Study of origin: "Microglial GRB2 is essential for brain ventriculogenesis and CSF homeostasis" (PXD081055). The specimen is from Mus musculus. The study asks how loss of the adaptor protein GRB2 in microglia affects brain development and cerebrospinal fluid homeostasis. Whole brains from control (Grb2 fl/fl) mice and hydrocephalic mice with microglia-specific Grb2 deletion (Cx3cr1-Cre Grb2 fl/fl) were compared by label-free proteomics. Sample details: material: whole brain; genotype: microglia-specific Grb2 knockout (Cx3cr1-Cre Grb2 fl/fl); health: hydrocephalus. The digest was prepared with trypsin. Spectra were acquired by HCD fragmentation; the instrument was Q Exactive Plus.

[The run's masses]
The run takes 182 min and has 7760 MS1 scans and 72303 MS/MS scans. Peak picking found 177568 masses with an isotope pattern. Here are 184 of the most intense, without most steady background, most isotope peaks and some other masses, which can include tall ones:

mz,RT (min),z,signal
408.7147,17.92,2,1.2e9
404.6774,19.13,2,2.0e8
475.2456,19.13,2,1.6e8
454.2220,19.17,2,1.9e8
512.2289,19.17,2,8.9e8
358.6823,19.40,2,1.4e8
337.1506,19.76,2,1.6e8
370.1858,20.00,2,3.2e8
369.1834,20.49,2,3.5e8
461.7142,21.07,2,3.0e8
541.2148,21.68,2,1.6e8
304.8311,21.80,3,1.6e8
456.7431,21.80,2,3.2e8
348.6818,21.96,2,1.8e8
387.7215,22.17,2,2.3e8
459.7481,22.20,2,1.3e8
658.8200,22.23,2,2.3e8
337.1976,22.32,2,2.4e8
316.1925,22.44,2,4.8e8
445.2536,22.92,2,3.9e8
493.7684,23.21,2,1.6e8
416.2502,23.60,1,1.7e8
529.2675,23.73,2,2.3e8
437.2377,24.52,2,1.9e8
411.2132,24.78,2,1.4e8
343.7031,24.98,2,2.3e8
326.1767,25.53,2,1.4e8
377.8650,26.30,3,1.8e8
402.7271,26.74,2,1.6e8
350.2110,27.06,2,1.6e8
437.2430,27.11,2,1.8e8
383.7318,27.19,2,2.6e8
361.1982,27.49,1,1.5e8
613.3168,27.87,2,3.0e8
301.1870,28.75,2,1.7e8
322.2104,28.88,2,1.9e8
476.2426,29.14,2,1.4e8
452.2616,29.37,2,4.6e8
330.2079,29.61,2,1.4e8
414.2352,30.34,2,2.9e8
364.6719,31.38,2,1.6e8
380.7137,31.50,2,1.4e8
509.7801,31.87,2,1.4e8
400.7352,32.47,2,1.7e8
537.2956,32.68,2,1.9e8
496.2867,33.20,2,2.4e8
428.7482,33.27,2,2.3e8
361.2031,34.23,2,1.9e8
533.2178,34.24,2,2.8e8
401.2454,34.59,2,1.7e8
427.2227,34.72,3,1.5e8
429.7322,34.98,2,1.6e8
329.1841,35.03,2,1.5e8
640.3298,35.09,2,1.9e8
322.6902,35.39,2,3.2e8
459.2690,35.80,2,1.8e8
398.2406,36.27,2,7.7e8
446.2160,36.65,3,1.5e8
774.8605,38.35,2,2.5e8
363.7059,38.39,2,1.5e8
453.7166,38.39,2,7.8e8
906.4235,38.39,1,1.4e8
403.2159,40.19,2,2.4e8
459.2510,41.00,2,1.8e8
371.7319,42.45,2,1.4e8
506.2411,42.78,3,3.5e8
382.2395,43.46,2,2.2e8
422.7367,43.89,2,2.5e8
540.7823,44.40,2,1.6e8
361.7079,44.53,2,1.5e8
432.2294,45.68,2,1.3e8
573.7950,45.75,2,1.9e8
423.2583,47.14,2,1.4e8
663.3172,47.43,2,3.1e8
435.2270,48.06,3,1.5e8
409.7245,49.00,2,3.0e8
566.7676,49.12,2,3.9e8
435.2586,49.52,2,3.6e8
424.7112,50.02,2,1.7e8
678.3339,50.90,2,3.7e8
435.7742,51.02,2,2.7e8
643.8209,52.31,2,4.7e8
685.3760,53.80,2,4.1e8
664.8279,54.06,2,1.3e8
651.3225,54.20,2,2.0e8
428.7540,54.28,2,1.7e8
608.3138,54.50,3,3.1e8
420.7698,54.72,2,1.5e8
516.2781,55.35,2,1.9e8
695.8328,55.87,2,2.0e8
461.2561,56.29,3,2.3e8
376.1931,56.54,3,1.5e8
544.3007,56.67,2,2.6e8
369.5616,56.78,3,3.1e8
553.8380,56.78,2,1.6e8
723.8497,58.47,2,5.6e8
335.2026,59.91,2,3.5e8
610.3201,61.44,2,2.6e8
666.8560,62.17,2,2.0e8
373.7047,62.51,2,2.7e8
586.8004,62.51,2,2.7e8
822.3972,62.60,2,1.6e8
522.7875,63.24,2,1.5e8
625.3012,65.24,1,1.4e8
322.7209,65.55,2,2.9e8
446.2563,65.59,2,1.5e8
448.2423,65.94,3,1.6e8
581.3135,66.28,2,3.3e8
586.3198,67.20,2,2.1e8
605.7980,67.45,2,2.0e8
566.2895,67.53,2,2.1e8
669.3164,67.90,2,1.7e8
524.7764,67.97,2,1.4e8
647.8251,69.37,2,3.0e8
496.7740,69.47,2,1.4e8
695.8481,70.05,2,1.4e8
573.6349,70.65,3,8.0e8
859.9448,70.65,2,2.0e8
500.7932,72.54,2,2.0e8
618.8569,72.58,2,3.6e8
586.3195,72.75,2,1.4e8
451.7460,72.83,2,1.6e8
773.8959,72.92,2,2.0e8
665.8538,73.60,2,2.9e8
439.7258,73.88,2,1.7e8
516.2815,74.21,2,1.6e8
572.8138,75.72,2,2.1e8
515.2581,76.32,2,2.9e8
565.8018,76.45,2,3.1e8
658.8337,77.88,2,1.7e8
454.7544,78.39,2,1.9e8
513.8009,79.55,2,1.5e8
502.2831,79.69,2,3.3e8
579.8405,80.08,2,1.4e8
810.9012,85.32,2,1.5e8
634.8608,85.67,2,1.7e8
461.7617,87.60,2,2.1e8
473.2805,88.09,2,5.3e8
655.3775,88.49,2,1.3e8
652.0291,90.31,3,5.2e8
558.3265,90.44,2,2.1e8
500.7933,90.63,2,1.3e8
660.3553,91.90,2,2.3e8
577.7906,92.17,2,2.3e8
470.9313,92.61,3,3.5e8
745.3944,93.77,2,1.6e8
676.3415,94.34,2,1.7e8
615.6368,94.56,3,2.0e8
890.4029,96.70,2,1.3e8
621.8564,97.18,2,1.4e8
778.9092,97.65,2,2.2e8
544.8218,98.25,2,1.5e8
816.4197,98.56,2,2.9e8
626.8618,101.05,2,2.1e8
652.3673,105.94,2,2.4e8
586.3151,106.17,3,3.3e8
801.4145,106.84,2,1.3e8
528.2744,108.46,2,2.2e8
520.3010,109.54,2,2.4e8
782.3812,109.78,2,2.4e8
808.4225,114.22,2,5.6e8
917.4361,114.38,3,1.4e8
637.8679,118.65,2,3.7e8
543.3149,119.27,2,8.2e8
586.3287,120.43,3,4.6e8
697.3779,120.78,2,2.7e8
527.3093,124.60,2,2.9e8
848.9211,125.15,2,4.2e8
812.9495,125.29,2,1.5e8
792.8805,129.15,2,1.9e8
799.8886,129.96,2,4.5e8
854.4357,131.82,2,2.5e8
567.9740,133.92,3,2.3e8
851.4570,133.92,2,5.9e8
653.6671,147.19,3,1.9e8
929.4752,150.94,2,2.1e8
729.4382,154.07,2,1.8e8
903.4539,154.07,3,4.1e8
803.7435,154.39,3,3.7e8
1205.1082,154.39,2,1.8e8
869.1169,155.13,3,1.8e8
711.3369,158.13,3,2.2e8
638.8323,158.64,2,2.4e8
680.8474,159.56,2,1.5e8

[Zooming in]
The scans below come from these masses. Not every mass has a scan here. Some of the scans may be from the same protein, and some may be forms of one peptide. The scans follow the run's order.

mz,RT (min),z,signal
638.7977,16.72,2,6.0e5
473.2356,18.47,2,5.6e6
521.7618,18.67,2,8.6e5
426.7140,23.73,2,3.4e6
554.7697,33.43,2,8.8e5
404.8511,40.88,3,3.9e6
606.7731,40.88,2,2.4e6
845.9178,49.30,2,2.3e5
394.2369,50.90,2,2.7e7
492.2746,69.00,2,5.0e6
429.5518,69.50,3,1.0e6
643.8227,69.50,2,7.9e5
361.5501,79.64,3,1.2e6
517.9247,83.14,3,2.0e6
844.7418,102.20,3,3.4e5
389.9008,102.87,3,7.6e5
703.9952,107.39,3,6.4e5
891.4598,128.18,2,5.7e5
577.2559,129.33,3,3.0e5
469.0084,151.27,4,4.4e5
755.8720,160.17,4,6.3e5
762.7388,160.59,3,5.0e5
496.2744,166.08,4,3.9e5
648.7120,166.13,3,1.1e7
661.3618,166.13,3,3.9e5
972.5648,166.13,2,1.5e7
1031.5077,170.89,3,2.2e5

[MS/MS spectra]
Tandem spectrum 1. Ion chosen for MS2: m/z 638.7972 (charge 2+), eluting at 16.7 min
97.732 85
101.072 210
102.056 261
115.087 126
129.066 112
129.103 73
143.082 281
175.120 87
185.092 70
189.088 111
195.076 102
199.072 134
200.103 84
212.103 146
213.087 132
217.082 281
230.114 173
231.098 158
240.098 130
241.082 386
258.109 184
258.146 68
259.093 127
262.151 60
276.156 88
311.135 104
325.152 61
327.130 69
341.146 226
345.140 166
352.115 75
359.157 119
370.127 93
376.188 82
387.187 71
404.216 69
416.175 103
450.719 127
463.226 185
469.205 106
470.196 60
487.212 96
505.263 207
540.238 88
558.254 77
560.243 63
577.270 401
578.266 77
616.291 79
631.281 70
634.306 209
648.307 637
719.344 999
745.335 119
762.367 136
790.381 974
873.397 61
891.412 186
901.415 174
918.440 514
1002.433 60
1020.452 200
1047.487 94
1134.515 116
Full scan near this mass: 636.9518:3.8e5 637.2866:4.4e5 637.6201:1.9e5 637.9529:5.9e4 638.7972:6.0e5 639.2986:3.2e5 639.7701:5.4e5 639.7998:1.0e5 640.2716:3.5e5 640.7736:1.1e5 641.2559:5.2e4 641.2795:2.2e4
Peak labels:
- 101.07: Q immonium
- 102.06: E immonium
- 115.09: a2
- 143.08: b2
- 175.12: y1
- 189.09: internal SE-CO
- 199.07: internal SE-H2O
- 200.10: internal QA
- 212.10: b3-H2O
- 217.08: internal SE
- 230.11: b3
- 240.10: internal EQ-H2O
- 258.11: internal EQ
- 262.15: y2
- 327.13: internal SEQ-H2O
- 341.15: b4-H2O
- 345.14: internal SEQ
- 359.16: b4
- 416.18: internal ASEQ
- 450.72: y9-H2O++
- 463.23: y4
- 469.21: b5-H2O
- 487.21: b5
- 540.24: b6-H2O
- 558.25: b6
- 560.24: y5-NH3
- 577.27: y5
- 631.28: y6-NH3
- 648.31: y6
- 719.34: y7
- 790.38: y8
- 918.44: y9
- 1047.49: y10
- 1134.52: y11
Candidate: AASEQAAANSNSR, 99%
Looks chimeric with: EEEEQETQEK, 2+, precursor 639.77. Ions: b2 259.09, y2 276.16, y3 404.22, y4 505.26, y5 634.31, y6 762.37, y7 891.41, y8 1020.45

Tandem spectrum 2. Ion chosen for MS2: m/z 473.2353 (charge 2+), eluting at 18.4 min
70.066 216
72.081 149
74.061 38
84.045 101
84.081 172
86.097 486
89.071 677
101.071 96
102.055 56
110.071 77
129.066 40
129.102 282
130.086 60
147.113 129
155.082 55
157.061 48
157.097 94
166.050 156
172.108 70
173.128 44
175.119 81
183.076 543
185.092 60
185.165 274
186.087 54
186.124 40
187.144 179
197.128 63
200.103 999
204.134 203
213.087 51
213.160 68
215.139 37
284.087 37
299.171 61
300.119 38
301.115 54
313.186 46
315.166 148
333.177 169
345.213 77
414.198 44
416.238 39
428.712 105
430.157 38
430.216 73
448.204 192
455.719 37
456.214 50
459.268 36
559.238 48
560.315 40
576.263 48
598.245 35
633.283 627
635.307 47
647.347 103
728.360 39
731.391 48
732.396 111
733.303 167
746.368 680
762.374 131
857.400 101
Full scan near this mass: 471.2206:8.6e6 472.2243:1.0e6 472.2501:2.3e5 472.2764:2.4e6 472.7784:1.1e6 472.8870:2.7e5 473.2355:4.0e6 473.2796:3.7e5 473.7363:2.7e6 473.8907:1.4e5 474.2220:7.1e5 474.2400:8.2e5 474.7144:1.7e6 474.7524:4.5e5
Peak labels:
- 84.05: E-H2O immonium
- 84.08: K-NH3 immonium
- 86.10: L/I immonium
- 101.07: Q immonium
- 102.06: E immonium
- 129.10: y1-H2O
- 130.09: y1-NH3
- 147.11: y1
- 172.11: a2
- 183.08: b2-NH3
- 186.09: internal GQ
- 186.12: y2-H2O
- 200.10: b2
- 204.13: y2
- 299.17: internal QLG
- 301.12: internal GQD
- 313.19: b3
- 315.17: y3-H2O
- 333.18: y3
- 414.20: internal LGQD
- 428.71: y8-H2O++
- 430.16: internal GQDE
- 448.20: y4
- 559.24: y5-NH3
- 576.26: y5
- 633.28: y6
- 728.36: y7-H2O
- 746.37: y7
- 857.40: y8-NH3
Candidate: AQLGQDEGK, 99%

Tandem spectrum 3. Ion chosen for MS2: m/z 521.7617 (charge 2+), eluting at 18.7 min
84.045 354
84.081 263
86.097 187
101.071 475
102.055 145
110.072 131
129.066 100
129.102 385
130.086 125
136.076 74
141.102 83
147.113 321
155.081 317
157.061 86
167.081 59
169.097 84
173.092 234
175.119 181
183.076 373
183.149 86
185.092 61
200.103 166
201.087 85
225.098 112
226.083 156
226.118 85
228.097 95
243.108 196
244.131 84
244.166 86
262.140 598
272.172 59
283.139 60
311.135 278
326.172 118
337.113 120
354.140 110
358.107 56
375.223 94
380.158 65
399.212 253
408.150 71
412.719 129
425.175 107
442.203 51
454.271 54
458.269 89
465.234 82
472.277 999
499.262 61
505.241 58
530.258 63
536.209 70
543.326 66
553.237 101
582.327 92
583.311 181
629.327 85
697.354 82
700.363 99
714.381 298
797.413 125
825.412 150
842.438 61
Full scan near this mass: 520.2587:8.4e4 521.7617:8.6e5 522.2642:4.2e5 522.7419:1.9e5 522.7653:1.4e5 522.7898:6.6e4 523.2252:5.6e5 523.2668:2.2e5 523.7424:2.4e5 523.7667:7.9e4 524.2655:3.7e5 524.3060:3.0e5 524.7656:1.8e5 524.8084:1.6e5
Peak labels:
- 84.05: E-H2O immonium
- 84.08: K-NH3 immonium
- 86.10: L/I immonium
- 101.07: Q immonium
- 102.06: a1
- 129.10: y1-H2O
- 130.09: y1-NH3
- 147.11: y1
- 173.09: a2
- 183.08: b2-H2O
- 200.10: internal AQ
- 201.09: b2
- 226.12: internal QP
- 243.11: internal QN
- 244.13: y2-H2O
- 262.14: y2
- 311.14: b3-H2O
- 326.17: internal PID
- 375.22: y3
- 412.72: y7-H2O++
- 425.18: b4-H2O
- 442.20: internal AQNQ
- 454.27: y4-H2O
- 472.28: y4
- 553.24: b5-H2O
- 582.33: y5-H2O
- 583.31: y5-NH3
- 697.35: y6-NH3
- 714.38: y6
- 825.41: y7-NH3
- 842.44: y7
Candidate: EAQNQPIDK, 99%

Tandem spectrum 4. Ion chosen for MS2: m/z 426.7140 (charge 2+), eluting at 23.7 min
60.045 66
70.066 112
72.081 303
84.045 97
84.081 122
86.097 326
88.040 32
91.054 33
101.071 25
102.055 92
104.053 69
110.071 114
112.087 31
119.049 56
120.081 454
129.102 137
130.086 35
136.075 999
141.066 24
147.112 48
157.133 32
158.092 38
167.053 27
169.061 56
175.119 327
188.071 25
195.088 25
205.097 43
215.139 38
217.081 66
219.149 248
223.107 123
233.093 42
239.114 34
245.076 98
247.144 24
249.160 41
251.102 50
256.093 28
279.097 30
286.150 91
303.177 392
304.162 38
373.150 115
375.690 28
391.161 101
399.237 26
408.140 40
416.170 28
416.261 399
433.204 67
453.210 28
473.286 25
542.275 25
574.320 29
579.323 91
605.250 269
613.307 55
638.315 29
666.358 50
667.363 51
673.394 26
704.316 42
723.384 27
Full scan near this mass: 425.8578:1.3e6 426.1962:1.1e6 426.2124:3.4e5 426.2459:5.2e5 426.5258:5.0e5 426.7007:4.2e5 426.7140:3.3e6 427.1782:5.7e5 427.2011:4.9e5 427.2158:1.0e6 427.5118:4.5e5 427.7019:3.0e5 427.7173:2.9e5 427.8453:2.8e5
Peak labels:
- 60.05: S immonium
- 84.05: E-H2O immonium
- 86.10: L/I immonium
- 101.07: Q immonium
- 102.06: a1
- 112.09: R-NH3 immonium
- 136.08: Y immonium
- 158.09: y1-NH3
- 169.06: b2-H2O
- 175.12: y1
- 223.11: internal SY-CO
- 233.09: internal SY-H2O
- 251.10: internal SY
- 256.09: b3-H2O
- 286.15: y2-NH3
- 303.18: y2
- 399.24: y3-NH3
- 416.26: y3
- 579.32: y4
- 666.36: y5
- 723.38: y6
Candidate: EGSYIQR, 99%

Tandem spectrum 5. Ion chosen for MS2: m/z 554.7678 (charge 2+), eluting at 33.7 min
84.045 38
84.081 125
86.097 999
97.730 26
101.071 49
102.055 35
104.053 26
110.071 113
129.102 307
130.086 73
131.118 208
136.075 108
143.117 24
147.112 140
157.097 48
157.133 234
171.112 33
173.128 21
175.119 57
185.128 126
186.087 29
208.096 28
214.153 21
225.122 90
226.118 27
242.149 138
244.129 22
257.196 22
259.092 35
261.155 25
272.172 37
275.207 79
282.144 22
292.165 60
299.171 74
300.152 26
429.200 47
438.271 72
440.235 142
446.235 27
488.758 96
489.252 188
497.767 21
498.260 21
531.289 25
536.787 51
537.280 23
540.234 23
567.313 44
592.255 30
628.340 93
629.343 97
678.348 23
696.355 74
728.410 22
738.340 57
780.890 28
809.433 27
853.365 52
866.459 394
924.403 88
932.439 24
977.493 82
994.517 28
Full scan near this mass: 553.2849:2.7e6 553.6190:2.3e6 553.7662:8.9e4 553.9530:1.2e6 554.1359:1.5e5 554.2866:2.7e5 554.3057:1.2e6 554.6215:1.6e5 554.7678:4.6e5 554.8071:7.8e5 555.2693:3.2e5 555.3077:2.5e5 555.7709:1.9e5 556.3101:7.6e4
Peak labels:
- 84.05: E-H2O immonium
- 84.08: K-NH3 immonium
- 86.10: L/I immonium
- 102.06: E immonium
- 129.10: y1-H2O
- 130.09: y1-NH3
- 136.08: Y immonium
- 147.11: y1
- 157.13: a2
- 185.13: b2
- 244.13: y2-NH3
- 261.16: y2
- 446.24: y4
- 738.34: y6
- 853.37: y7
- 924.40: y8
Candidate: ALADYENANK, 99%

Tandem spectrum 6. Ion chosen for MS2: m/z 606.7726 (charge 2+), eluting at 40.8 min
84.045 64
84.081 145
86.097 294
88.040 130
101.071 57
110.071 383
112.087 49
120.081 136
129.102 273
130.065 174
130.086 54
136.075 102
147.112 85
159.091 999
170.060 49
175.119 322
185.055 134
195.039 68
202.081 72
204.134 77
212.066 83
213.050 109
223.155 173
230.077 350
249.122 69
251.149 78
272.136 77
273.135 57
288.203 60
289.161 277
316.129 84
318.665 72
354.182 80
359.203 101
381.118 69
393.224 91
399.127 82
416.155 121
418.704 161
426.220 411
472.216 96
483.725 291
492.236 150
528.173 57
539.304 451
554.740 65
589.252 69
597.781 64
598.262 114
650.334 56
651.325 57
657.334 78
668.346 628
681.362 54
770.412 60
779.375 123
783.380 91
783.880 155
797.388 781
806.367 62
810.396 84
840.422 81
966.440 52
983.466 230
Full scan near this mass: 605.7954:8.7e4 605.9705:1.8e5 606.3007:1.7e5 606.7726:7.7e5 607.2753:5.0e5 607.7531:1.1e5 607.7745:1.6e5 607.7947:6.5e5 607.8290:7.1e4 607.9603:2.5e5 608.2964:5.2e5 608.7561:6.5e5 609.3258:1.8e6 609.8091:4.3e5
Peak labels:
- 84.05: E-H2O immonium
- 86.10: L/I immonium
- 88.04: a1
- 110.07: H immonium
- 112.09: R-NH3 immonium
- 159.09: W immonium
- 175.12: y1
- 202.08: a2
- 212.07: b2-H2O
- 213.05: b2-NH3
- 223.16: internal LH-CO
- 230.08: b2
- 251.15: internal LH
- 272.14: y2-NH3
- 289.16: y2
- 316.13: internal WE
- 399.13: b3-NH3
- 416.16: b3
- 426.22: y3
- 483.73: y7-NH3++
- 492.24: y7++
- 528.17: b4-NH3
- 539.30: y4
- 598.26: parent-NH3++
- 650.33: y5-H2O
- 651.33: y5-NH3
- 668.35: y5
- 779.38: y6-H2O
- 797.39: y6
- 966.44: y7-NH3
- 983.47: y7
Candidate: DNWEELHNR, 99%

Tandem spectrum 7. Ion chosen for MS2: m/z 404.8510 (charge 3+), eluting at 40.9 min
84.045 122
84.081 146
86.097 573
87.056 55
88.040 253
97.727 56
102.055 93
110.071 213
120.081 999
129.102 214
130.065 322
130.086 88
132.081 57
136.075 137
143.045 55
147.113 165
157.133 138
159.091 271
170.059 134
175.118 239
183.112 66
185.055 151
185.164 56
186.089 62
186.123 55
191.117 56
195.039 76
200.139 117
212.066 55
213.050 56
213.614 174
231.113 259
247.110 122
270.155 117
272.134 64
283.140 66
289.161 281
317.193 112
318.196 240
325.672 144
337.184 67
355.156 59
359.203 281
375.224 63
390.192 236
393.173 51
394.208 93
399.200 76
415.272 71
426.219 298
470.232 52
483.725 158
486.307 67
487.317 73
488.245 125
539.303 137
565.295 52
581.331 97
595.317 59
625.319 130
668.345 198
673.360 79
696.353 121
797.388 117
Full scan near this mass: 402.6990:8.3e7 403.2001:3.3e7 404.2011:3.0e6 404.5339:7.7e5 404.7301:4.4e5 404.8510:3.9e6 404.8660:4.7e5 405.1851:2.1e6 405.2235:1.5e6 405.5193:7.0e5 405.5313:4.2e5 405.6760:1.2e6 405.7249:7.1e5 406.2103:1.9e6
Same neutral mass as scan 6, at another charge and at about the same time. Recurring here: scan 6's y1, y2, y3, y4, y5 and y6.
Peak labels:
- 84.05: E-H2O immonium
- 86.10: L/I immonium
- 87.06: N immonium
- 88.04: a1
- 102.06: E immonium
- 110.07: H immonium
- 159.09: W immonium
- 175.12: y1
- 212.07: b2-H2O
- 213.05: b2-NH3
- 213.61: y3++
- 270.16: y4++
- 272.13: y2-NH3
- 289.16: y2
- 325.67: y5-H2O++
- 390.19: y6-H2O++
- 399.20: y6++
- 426.22: y3
- 483.73: y7-NH3++
- 539.30: y4
- 668.35: y5
- 797.39: y6
Candidate: DNWEELHNR, 99%

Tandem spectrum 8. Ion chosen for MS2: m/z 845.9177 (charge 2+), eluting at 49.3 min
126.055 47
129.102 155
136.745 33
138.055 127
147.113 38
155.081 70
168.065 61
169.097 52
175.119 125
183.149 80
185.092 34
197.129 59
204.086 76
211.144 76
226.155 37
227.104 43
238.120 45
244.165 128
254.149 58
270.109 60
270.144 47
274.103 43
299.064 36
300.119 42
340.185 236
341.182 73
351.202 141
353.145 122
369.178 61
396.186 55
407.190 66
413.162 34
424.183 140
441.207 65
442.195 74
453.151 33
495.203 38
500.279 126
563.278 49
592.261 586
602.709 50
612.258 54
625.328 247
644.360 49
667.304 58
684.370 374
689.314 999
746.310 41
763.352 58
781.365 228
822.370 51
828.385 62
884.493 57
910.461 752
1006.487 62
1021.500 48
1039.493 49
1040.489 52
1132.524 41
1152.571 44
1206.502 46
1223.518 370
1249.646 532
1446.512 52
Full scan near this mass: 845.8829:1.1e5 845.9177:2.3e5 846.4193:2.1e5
Peak labels:
- 129.10: y1-H2O
- 147.11: y1
- 226.16: y2-H2O
- 244.17: y2
- 274.10: b3
- 340.19: internal PLE
- 353.15: b4-H2O
- 424.18: b5-H2O
- 441.21: internal PGASQ
- 442.20: b5
- 625.33: y12++
- 684.37: y7
- 763.35: b8-H2O
- 781.37: b8
- 910.46: y9
- 1021.50: y10-H2O
- 1039.49: y10
- 1040.49: y10 M+1
- 1152.57: y11
- 1249.65: y12
Candidate: EGSPAPLEPEPGASQPK, 99%

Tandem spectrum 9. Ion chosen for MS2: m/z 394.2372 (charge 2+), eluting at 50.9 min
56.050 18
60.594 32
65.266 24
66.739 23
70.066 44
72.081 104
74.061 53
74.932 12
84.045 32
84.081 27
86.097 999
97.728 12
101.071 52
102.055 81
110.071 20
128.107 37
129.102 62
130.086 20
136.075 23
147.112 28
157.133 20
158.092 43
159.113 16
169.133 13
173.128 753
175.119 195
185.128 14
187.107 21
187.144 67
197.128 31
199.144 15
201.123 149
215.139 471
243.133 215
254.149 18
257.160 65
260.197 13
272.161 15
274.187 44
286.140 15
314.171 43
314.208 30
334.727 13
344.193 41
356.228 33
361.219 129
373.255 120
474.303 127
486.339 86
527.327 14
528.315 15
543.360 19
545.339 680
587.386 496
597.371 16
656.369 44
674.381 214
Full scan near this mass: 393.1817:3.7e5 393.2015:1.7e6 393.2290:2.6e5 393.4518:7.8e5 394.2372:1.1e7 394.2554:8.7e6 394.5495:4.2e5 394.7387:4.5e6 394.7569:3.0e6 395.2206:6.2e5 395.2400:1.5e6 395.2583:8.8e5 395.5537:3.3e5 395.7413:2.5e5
Peak labels:
- 72.08: V immonium
- 84.05: E-H2O immonium
- 86.10: L/I immonium
- 102.06: E immonium
- 157.13: internal AL-CO
- 158.09: y1-NH3
- 159.11: internal SV-CO
- 173.13: internal LS-CO
- 175.12: y1
- 185.13: internal AL
- 187.11: internal SV
- 201.12: internal LS
- 215.14: a2
- 243.13: b2
- 254.15: internal ALS-H2O
- 257.16: y2-NH3
- 272.16: internal ALS
- 274.19: y2
- 314.17: b3
- 344.19: y3-NH3
- 361.22: y3
- 474.30: y4
- 527.33: y5-H2O
- 528.32: y5-NH3
- 545.34: y5
- 656.37: y6-H2O
- 674.38: y6
Candidate: LEALSVR, 99%

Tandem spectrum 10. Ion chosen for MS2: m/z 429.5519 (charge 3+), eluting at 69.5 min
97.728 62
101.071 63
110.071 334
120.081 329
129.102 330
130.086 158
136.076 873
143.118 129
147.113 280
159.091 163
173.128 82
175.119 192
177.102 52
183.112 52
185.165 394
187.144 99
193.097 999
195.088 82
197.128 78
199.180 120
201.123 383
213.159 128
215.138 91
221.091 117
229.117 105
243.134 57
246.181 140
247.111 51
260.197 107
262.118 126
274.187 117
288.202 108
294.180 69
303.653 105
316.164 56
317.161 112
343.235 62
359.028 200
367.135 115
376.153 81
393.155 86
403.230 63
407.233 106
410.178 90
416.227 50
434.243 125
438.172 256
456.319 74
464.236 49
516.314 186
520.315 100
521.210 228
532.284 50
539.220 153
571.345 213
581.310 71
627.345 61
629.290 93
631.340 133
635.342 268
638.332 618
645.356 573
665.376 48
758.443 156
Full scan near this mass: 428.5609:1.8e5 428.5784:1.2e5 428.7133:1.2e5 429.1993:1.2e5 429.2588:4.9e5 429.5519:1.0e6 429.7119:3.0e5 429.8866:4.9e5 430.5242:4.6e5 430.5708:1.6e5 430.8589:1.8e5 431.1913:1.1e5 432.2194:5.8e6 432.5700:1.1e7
Peak labels:
- 110.07: H immonium
- 129.10: y1-H2O
- 130.09: y1-NH3
- 147.11: y1
- 195.09: b2
- 260.20: y2
- 343.24: y3-CH4SO
- 367.14: b4
- 407.23: y3
- 410.18: a5
- 438.17: b5
- 456.32: y4-CH4SO
- 520.32: y4
- 521.21: b6-H2O
- 539.22: b6
- 571.35: y5-CH4SO
- 635.34: y5
Candidate: HGDGATLDIM[Oxidation]LK, 99%

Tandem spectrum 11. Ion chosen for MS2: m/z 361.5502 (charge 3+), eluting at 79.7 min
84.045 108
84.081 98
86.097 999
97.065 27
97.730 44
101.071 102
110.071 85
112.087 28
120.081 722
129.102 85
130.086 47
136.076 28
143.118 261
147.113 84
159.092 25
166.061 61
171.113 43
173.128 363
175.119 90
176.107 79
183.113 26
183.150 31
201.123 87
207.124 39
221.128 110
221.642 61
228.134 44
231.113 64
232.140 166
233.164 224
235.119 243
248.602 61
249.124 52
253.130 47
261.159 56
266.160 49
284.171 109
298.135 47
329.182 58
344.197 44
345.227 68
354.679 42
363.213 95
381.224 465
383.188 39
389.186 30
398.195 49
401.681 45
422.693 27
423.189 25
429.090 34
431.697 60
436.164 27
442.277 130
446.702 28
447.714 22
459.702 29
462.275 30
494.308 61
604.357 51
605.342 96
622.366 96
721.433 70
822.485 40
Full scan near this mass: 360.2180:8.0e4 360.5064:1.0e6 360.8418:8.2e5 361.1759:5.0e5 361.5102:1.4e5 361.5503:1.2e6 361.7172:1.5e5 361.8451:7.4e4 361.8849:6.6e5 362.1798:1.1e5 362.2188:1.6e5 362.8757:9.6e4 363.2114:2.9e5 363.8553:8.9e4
Peak labels:
- 84.05: Q-NH3 immonium
- 84.08: K-NH3 immonium
- 86.10: L/I immonium
- 101.07: Q immonium
- 110.07: H immonium
- 120.08: F immonium
- 129.10: y1-H2O
- 130.09: y1-NH3
- 147.11: y1
- 173.13: internal TV-CO
- 183.11: internal TV-H2O
- 201.12: internal TV
- 207.12: internal PH-CO
- 221.13: internal FT-CO
- 228.13: internal VQ
- 231.11: internal FT-H2O
- 233.16: a2
- 235.12: internal PH
- 249.12: internal FT
- 261.16: b2
- 266.16: y2-H2O
- 284.17: y2
- 329.18: internal TVQ
- 344.20: b3-H2O
- 363.21: y3-H2O
- 381.22: y3
- 494.31: y4
- 605.34: y5-NH3
- 622.37: y5
- 721.43: y6
- 822.49: y7
Candidate: LFTVQIPHK, 99%

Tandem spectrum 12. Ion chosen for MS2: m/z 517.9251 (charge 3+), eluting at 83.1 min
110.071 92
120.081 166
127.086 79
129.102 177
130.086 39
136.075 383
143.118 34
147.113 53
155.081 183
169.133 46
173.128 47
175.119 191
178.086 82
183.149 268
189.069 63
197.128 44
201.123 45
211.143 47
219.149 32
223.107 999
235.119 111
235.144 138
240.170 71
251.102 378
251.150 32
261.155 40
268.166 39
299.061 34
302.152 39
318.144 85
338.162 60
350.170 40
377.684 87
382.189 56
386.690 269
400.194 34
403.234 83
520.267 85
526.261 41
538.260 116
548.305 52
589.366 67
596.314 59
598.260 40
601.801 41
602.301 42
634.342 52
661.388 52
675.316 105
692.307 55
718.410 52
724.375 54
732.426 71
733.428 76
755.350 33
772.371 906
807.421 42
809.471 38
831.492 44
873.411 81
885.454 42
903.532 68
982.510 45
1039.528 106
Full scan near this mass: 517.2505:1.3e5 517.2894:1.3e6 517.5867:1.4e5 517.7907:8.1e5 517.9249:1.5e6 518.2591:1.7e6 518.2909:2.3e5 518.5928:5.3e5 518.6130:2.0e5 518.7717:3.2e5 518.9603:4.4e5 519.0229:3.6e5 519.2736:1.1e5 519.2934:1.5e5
Peak labels:
- 110.07: H immonium
- 120.08: F immonium
- 127.09: internal GP-CO
- 136.08: Y immonium
- 155.08: internal GP
- 175.12: y1
- 183.15: internal PI-CO
- 211.14: internal PI
- 223.11: a2
- 235.12: internal PH
- 251.10: b2
- 268.17: internal GPI
- 318.14: internal YGP
- 338.16: y5++
- 350.17: b3
- 377.68: y6-H2O++
- 386.69: y6++
- 520.27: y9++
- 538.26: y4
- 598.26: internal PHTFD
- 601.80: y10++
- 602.30: y10++ M+1
- 675.32: y5
- 755.35: y6-NH3
- 772.37: y6
- 885.45: y7
- 982.51: y8
- 1039.53: y9
Candidate: SYVYGPIPHTFDR, 99%
Looks chimeric with: MGLALSSLNK, 2+, precursor 517.29. Ions: y1 147.11, b2 189.07, y2 261.16, b3 302.15, y5 548.31, y6 661.39, y7 732.43

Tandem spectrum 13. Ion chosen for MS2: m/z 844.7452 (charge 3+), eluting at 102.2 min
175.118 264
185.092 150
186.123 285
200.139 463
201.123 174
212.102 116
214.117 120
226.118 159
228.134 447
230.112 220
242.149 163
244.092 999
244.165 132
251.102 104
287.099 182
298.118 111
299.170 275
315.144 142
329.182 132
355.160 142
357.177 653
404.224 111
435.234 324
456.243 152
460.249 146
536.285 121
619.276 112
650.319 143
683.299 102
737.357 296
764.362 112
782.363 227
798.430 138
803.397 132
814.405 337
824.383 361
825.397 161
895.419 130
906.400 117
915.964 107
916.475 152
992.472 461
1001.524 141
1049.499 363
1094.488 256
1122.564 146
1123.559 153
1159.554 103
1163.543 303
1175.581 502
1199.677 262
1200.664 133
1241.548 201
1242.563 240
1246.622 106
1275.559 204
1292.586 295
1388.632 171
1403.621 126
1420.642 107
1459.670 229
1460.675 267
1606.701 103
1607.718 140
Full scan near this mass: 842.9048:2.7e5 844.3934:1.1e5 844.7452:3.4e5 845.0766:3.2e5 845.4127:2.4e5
Peak labels:
- 175.12: y1
- 201.12: internal VT
- 212.10: internal TQ-H2O
- 226.12: internal GPA
- 230.11: internal TQ
- 242.15: internal QL
- 244.09: b2
- 315.14: internal QW
- 329.18: a3
- 357.18: b3
- 435.23: y3
- 456.24: b4
- 536.29: y4
- 650.32: y5
- 737.36: y6
- 798.43: b7
- 824.38: y7
- 895.42: y8
- 992.47: y9
- 1049.50: y10
- 1163.54: y11
- 1275.56: y12-NH3
- 1292.59: y12
- 1403.62: y13-NH3
- 1420.64: y13
- 1606.70: y14
- 1607.72: y14 M+1
Candidate: DQLVTQLQWQENGPASSNTPYR, 99%

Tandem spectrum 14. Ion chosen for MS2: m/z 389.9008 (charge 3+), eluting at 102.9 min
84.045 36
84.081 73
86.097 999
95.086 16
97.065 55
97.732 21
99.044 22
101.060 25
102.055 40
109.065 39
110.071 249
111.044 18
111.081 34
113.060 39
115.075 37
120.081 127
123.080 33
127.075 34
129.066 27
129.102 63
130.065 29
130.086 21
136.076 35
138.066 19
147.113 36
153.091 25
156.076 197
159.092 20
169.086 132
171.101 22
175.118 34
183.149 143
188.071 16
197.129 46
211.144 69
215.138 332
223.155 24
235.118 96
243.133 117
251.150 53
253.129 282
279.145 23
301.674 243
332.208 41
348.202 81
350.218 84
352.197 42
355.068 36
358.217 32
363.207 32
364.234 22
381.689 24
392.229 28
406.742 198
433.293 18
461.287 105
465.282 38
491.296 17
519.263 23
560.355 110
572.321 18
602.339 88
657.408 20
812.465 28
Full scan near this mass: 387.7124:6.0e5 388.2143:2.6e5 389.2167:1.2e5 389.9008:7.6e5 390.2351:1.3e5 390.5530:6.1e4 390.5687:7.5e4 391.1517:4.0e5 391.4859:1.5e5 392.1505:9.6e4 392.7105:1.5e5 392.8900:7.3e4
Peak labels:
- 84.05: E-H2O immonium
- 86.10: L/I immonium
- 102.06: E immonium
- 110.07: H immonium
- 138.07: y1-H2O
- 156.08: y1
- 183.15: internal IP-CO
- 197.13: internal VP
- 211.14: internal IP
- 215.14: a2
- 223.16: internal IH-CO
- 235.12: y2-H2O
- 243.13: b2
- 251.15: internal IH
- 253.13: y2
- 301.67: y5++
- 348.20: internal PIH
- 350.22: internal HIV
- 352.20: y3
- 358.22: y6++
- 364.23: internal IHI
- 406.74: y7++
- 461.29: internal IPIH
- 465.28: y4
- 560.36: internal PIHIV
- 602.34: y5
- 657.41: internal PIHIVP
Candidate: IEIPIHIVPH, 99%

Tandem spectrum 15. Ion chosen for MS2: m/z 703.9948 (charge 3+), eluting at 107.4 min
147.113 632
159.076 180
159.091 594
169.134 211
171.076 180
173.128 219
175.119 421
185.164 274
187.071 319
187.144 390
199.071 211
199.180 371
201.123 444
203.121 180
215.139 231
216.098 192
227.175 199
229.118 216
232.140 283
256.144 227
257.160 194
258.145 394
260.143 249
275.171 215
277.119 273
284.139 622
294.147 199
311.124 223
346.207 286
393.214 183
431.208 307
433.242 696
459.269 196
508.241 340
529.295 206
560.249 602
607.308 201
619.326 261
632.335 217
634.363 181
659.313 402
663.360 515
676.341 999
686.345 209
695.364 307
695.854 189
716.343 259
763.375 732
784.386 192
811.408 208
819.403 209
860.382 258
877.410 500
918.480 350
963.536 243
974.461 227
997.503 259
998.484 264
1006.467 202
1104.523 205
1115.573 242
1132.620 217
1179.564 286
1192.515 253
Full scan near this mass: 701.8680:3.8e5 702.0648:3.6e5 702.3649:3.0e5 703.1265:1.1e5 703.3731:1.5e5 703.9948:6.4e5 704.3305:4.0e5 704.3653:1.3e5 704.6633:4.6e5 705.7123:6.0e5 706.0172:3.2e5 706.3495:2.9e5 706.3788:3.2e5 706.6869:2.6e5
Peak labels:
- 147.11: y1
- 159.09: W immonium
- 257.16: y2-H2O
- 258.15: y2-NH3
- 260.14: b2
- 275.17: y2
- 346.21: y3
- 431.21: internal PWF
- 433.24: y4
- 560.25: internal PWFE
- 619.33: y5
- 659.31: y6-NH3
- 676.34: y6
- 716.34: internal PWFEVG
- 763.38: y7
- 860.38: y8-NH3
- 877.41: y8
- 1006.47: y9
- 1104.52: b9
- 1192.52: y11
Candidate: MKPWFEVGEENSGWSAQK, 99%

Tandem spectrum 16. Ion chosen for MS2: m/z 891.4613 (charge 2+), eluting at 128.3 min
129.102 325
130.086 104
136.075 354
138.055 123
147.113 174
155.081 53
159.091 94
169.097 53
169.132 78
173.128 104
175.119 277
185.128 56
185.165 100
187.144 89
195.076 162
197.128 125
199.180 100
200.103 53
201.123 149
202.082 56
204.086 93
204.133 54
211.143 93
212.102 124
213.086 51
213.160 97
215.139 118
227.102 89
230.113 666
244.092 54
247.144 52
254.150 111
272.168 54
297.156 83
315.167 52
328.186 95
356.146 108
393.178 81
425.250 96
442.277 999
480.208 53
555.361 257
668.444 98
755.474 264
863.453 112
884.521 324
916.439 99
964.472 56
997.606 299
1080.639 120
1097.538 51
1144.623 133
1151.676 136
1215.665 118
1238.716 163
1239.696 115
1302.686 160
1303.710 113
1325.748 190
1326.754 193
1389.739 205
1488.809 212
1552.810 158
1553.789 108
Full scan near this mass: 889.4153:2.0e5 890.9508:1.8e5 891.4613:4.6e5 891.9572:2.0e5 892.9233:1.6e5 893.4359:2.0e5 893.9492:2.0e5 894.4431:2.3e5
Peak labels:
- 136.08: Y immonium
- 155.08: internal PG
- 173.13: internal SL-CO
- 175.12: y1
- 201.12: internal SL
- 211.14: internal LP
- 212.10: b2-H2O
- 213.09: b2-NH3
- 230.11: b2
- 393.18: b3
- 425.25: y4-NH3
- 442.28: y4
- 480.21: b4
- 555.36: y5
- 668.44: y6
- 755.47: y7
- 884.52: y8
- 997.61: y9
- 1080.64: y10-CH4SO
- 1144.62: y10
- 1151.68: y11-CH4SO
- 1215.67: y11
- 1238.72: y12-CH4SO
- 1325.75: y13-CH4SO
- 1326.75: y13-CH4SO M+1
- 1389.74: y13
- 1488.81: y14-CH4SO
- 1552.81: y14
Candidate: TQYSSAM[Oxidation]LESLLPGIR, 99%

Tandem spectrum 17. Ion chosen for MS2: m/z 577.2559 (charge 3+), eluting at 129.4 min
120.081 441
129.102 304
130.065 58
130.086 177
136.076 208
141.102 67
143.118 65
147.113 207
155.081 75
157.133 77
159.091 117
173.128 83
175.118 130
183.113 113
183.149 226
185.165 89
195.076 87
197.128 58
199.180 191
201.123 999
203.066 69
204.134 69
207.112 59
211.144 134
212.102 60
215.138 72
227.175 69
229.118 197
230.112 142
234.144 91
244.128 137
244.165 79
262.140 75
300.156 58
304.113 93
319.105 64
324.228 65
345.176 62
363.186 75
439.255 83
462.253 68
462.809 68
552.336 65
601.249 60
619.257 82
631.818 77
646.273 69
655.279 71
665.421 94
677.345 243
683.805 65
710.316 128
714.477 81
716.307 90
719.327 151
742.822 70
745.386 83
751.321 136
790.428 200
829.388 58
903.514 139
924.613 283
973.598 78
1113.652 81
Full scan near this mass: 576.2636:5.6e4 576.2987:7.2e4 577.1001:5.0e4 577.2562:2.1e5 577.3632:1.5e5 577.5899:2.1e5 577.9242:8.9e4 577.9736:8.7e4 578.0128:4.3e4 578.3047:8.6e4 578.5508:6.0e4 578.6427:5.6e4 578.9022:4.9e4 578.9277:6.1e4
Peak labels:
- 129.10: y1-H2O
- 130.09: y1-NH3
- 147.11: y1
- 201.12: a2
- 229.12: b2
- 244.13: y2-H2O
- 262.14: y2
- 300.16: b3
- 719.33: y13-CH4SO++
- 751.32: y13++
Candidate: DLADELALVDVM[Oxidation]EDK and a calcium ion in place of two protons (+37.947 Da), position not fixed by the fragments, 40%

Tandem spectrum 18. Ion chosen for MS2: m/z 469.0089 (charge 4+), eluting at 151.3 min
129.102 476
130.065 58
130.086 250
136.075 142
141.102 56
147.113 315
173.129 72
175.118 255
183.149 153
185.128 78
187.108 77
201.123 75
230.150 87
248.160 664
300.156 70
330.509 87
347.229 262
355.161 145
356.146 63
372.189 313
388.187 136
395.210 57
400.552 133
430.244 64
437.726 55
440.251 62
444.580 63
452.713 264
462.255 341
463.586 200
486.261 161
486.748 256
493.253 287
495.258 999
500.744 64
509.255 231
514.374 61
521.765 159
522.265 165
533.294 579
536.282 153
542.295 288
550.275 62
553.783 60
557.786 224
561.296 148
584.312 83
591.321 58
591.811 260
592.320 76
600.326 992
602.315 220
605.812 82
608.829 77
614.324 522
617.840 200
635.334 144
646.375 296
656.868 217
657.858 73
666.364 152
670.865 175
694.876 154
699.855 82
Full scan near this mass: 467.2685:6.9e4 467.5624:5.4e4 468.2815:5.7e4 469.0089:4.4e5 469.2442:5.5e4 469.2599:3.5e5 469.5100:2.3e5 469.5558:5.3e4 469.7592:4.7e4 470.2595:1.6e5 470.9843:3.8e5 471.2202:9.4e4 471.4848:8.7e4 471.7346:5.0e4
Peak labels: nothing assigned
Candidate: none found

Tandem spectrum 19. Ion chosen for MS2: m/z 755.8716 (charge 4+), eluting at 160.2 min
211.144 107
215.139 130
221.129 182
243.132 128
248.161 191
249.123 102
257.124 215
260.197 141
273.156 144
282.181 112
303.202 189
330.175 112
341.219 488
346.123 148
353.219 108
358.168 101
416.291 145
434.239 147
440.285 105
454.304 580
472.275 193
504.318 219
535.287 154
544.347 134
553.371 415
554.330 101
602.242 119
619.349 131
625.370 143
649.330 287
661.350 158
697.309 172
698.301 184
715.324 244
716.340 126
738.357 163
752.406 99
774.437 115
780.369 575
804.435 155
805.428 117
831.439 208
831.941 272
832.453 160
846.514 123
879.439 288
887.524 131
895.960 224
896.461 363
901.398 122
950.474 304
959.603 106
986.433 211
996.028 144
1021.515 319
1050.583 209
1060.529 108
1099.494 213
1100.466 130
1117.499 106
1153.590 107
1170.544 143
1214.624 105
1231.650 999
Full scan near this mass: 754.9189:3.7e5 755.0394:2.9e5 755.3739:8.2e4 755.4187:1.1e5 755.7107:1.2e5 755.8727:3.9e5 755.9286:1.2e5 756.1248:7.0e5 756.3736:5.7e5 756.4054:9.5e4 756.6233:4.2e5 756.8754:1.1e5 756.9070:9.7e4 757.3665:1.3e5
Peak labels:
- 211.14: internal PI
- 215.14: internal LE-CO
- 243.13: internal LE
- 248.16: y2
- 257.12: b3
- 273.16: internal SGK
- 282.18: internal PIA
- 330.18: a4
- 346.12: internal TED
- 353.22: internal PIAA
- 358.17: b4
- 434.24: y3
- 535.29: y4
- 602.24: b6
- 649.33: y5
- 697.31: b7-H2O
- 698.30: b7-NH3
- 715.32: b7
- 752.41: y14++
- 780.37: y6
- 831.44: y16++
- 831.94: y16++ M+1
- 879.44: y7
- 895.96: y17++
- 896.46: y17++ M+1
- 901.40: b8
- 950.47: y8
- 996.03: y19++
- 1021.52: y9
- 1060.53: y20++
- 1100.47: b10-NH3
- 1153.59: y21++
- 1214.62: y11-NH3
- 1231.65: y11
Candidate: NAATEDLWESLESASGKPIAAVMNTWTK, 99%
Looks chimeric with: LSFLYLITGNLEK, 2+, precursor 755.93. Ions: y6 661.35, y7 774.44, y8 887.52, y9 1050.58

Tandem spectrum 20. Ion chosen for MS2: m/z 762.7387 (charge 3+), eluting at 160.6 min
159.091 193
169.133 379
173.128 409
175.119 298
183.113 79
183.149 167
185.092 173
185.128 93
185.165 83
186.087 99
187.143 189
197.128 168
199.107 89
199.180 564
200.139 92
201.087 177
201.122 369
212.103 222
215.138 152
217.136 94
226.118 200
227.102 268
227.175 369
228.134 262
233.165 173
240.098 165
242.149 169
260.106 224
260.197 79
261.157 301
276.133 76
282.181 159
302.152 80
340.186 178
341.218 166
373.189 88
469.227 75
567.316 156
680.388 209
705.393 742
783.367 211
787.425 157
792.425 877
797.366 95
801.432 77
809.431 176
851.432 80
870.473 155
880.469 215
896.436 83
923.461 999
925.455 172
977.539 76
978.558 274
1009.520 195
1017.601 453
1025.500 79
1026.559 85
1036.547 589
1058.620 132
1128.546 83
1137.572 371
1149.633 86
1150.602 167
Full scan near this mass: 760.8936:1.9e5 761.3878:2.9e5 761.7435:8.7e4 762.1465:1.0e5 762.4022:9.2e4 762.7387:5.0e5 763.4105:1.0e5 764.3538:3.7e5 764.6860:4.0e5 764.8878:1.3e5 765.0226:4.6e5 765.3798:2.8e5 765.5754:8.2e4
Peak labels:
- 185.09: internal SP
- 199.11: internal PE-CO
- 199.18: a2
- 200.14: internal LN-CO
- 201.09: internal EA
- 212.10: internal NP
- 227.10: internal PE
- 227.18: b2
- 228.13: internal LN
- 233.17: internal FI-CO
- 242.15: internal QI
- 260.20: y2
- 261.16: internal FI
- 340.19: internal PEI
- 341.22: b3
- 469.23: internal PEIE
- 567.32: b5
- 705.39: y6
- 792.43: y7
- 809.43: b7
- 880.47: b8
- 923.46: y8
- 1009.52: b9
- 1036.55: y9
- 1137.57: b10
- 1149.63: y10
Candidate: LLNPEIEAEQILMSPNSFIK, 99%

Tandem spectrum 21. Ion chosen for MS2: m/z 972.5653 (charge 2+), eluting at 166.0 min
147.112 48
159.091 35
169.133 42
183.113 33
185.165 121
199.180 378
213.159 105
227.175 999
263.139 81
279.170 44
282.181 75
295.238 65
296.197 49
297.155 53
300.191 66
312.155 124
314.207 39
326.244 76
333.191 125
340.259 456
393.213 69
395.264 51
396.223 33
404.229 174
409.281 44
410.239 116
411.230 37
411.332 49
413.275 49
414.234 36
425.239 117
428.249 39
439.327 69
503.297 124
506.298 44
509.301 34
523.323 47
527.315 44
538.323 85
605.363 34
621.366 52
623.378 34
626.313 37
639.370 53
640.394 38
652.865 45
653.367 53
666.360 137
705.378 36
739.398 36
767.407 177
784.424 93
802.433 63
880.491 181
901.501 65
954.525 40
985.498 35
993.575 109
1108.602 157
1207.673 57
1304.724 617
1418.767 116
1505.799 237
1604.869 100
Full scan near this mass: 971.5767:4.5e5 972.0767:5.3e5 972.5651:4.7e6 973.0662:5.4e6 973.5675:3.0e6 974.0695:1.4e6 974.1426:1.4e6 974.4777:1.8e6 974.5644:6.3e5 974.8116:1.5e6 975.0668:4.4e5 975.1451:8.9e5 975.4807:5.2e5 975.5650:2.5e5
Peak labels:
- 147.11: y1
- 159.09: W immonium
- 185.17: internal IV-CO
- 199.18: a2
- 213.16: internal IV
- 227.18: b2
- 263.14: internal YV
- 282.18: internal IVS-H2O
- 300.19: internal IVS
- 312.16: internal PVD
- 326.24: internal LIV
- 333.19: y2
- 340.26: b3
- 404.23: y3
- 411.33: a4
- 413.28: internal LIVS
- 414.23: internal IVSN
- 425.24: internal PVDI
- 439.33: b4
- 503.30: y4
- 538.32: internal PVDIL
- 623.38: b6-NH3
- 639.37: internal PVDILT
- 652.87: y11++
- 653.37: y11++ M+1
- 666.36: y5
- 767.41: y6
- 880.49: y7
- 993.58: y8
- 1108.60: y9
- 1207.67: y10
- 1304.72: y11
- 1418.77: y12
- 1505.80: y13
- 1604.87: y14
Candidate: LLIVSNPVDILTYVAWK, 99%

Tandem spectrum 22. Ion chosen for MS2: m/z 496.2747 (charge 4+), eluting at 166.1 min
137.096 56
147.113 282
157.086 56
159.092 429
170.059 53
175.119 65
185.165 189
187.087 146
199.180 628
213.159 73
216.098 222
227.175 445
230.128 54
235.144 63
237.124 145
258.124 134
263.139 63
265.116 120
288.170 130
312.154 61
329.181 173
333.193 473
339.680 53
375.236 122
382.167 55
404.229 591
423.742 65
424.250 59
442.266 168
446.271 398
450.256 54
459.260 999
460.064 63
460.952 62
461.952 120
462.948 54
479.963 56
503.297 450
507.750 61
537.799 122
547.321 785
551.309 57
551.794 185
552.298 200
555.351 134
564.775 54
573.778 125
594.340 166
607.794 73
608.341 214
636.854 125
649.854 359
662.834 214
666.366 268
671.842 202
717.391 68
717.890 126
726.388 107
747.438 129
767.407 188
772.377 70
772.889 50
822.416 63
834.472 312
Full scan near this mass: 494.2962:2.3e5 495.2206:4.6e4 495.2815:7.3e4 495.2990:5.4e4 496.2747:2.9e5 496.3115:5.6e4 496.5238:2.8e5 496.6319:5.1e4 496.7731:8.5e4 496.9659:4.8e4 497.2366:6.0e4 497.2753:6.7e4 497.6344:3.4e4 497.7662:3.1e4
Compared with scan 21, this peptide measures about 37.95 Da heavier. Shared peaks include scan 21's b2, y1, y2, y3, y4, y5 and y6. Shifted by that mass, divided by the ion's charge: that scan's y11++ to 671.84.
Peak labels:
- 147.11: y1
- 159.09: W immonium
- 199.18: a2
- 227.18: b2
- 333.19: y2
- 404.23: y3
- 503.30: y4
- 564.78: y9-H2O++
- 573.78: y9++
- 662.83: y11-H2O++
- 666.37: y5
- 671.84: y11++
- 767.41: y6
- 772.38: y13++
Candidate: LLIVSNPVDILTYVAWK with a potassium ion in place of a proton (+37.956 Da) (unlocalised), 90%

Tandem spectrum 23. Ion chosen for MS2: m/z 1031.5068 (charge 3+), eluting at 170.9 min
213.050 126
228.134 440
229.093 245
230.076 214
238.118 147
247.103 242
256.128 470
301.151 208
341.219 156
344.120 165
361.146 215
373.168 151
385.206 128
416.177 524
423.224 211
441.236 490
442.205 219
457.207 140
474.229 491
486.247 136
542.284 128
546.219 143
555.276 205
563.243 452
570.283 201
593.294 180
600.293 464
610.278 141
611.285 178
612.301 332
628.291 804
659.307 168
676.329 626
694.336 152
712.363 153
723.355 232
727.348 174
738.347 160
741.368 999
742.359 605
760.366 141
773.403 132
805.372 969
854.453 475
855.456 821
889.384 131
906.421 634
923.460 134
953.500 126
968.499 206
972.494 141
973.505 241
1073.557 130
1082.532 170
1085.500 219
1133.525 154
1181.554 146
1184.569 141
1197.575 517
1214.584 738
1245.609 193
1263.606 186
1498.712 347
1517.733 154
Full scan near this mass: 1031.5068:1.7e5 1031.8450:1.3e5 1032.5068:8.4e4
Peak labels: nothing assigned
Candidate: no peptide assigned

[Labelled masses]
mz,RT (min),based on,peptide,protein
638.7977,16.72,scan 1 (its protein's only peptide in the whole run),AASEQAAANSNSR,Lmf2 (rests on one peptide)
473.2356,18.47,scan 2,AQLGQDEGK,Hars1
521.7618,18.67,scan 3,EAQNQPIDK,Cstf3
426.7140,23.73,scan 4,EGSYIQR,Uso1
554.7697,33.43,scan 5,ALADYENANK,Snx32
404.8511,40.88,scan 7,DNWEELHNR,Npepps
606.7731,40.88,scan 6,DNWEELHNR,Npepps
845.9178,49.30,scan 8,EGSPAPLEPEPGASQPK,Foxk2
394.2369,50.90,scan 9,LEALSVR,Ranbp1
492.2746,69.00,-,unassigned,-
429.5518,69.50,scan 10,HGDGATLDIM[Oxidation]LK,Npepps
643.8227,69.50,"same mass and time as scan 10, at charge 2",HGDGATLDIM[Oxidation]LK,Npepps
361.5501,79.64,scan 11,LFTVQIPHK,Preb
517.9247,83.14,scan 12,SYVYGPIPHTFDR,Cox4i1
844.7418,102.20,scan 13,DQLVTQLQWQENGPASSNTPYR,Preb
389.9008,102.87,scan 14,IEIPIHIVPH,Brcc3
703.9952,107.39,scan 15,MKPWFEVGEENSGWSAQK,Uso1
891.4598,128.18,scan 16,TQYSSAM[Oxidation]LESLLPGIR,Npepps
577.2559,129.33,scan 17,"DLADELALVDVM[Oxidation]EDK and a calcium ion in place of two protons (+37.947 Da), position not fixed by the fragments (only a guess)","Ldha, if the peptide is right"
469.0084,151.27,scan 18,unassigned,-
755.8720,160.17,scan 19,NAATEDLWESLESASGKPIAAVMNTWTK,Npepps
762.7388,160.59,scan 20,LLNPEIEAEQILMSPNSFIK,Nup210
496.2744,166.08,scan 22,LLIVSNPVDILTYVAWK with a potassium ion in place of a proton (+37.956 Da) (unlocalised),Ldha
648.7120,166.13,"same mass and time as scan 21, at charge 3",LLIVSNPVDILTYVAWK,Ldha
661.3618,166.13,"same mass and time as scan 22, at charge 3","LLIVSNPVDILTYVAWK plus a potassium ion in place of a proton (+37.956 Da), site not determined",Ldha
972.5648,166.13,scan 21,LLIVSNPVDILTYVAWK,Ldha
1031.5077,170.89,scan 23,unassigned,-

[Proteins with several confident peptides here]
- Scans 4 and 15: 2 peptides of General vesicular transport factor p115 (Uso1, Q9Z1Z0). These scans cover residues 252-276 of its 959 residues.
- Scans 6, 7, 10, 16 and 19: 4 peptides of Puromycin-sensitive aminopeptidase (Npepps, Q11011). These scans cover residues 473-500, 592-607, 755-766 and 834-842 of its 920 residues.
- Scans 11 and 13: 2 peptides of Guanine nucleotide-exchange factor SEC12 (Preb, Q9WUQ2). These scans cover residues 225-246 and 264-272 of its 417 residues.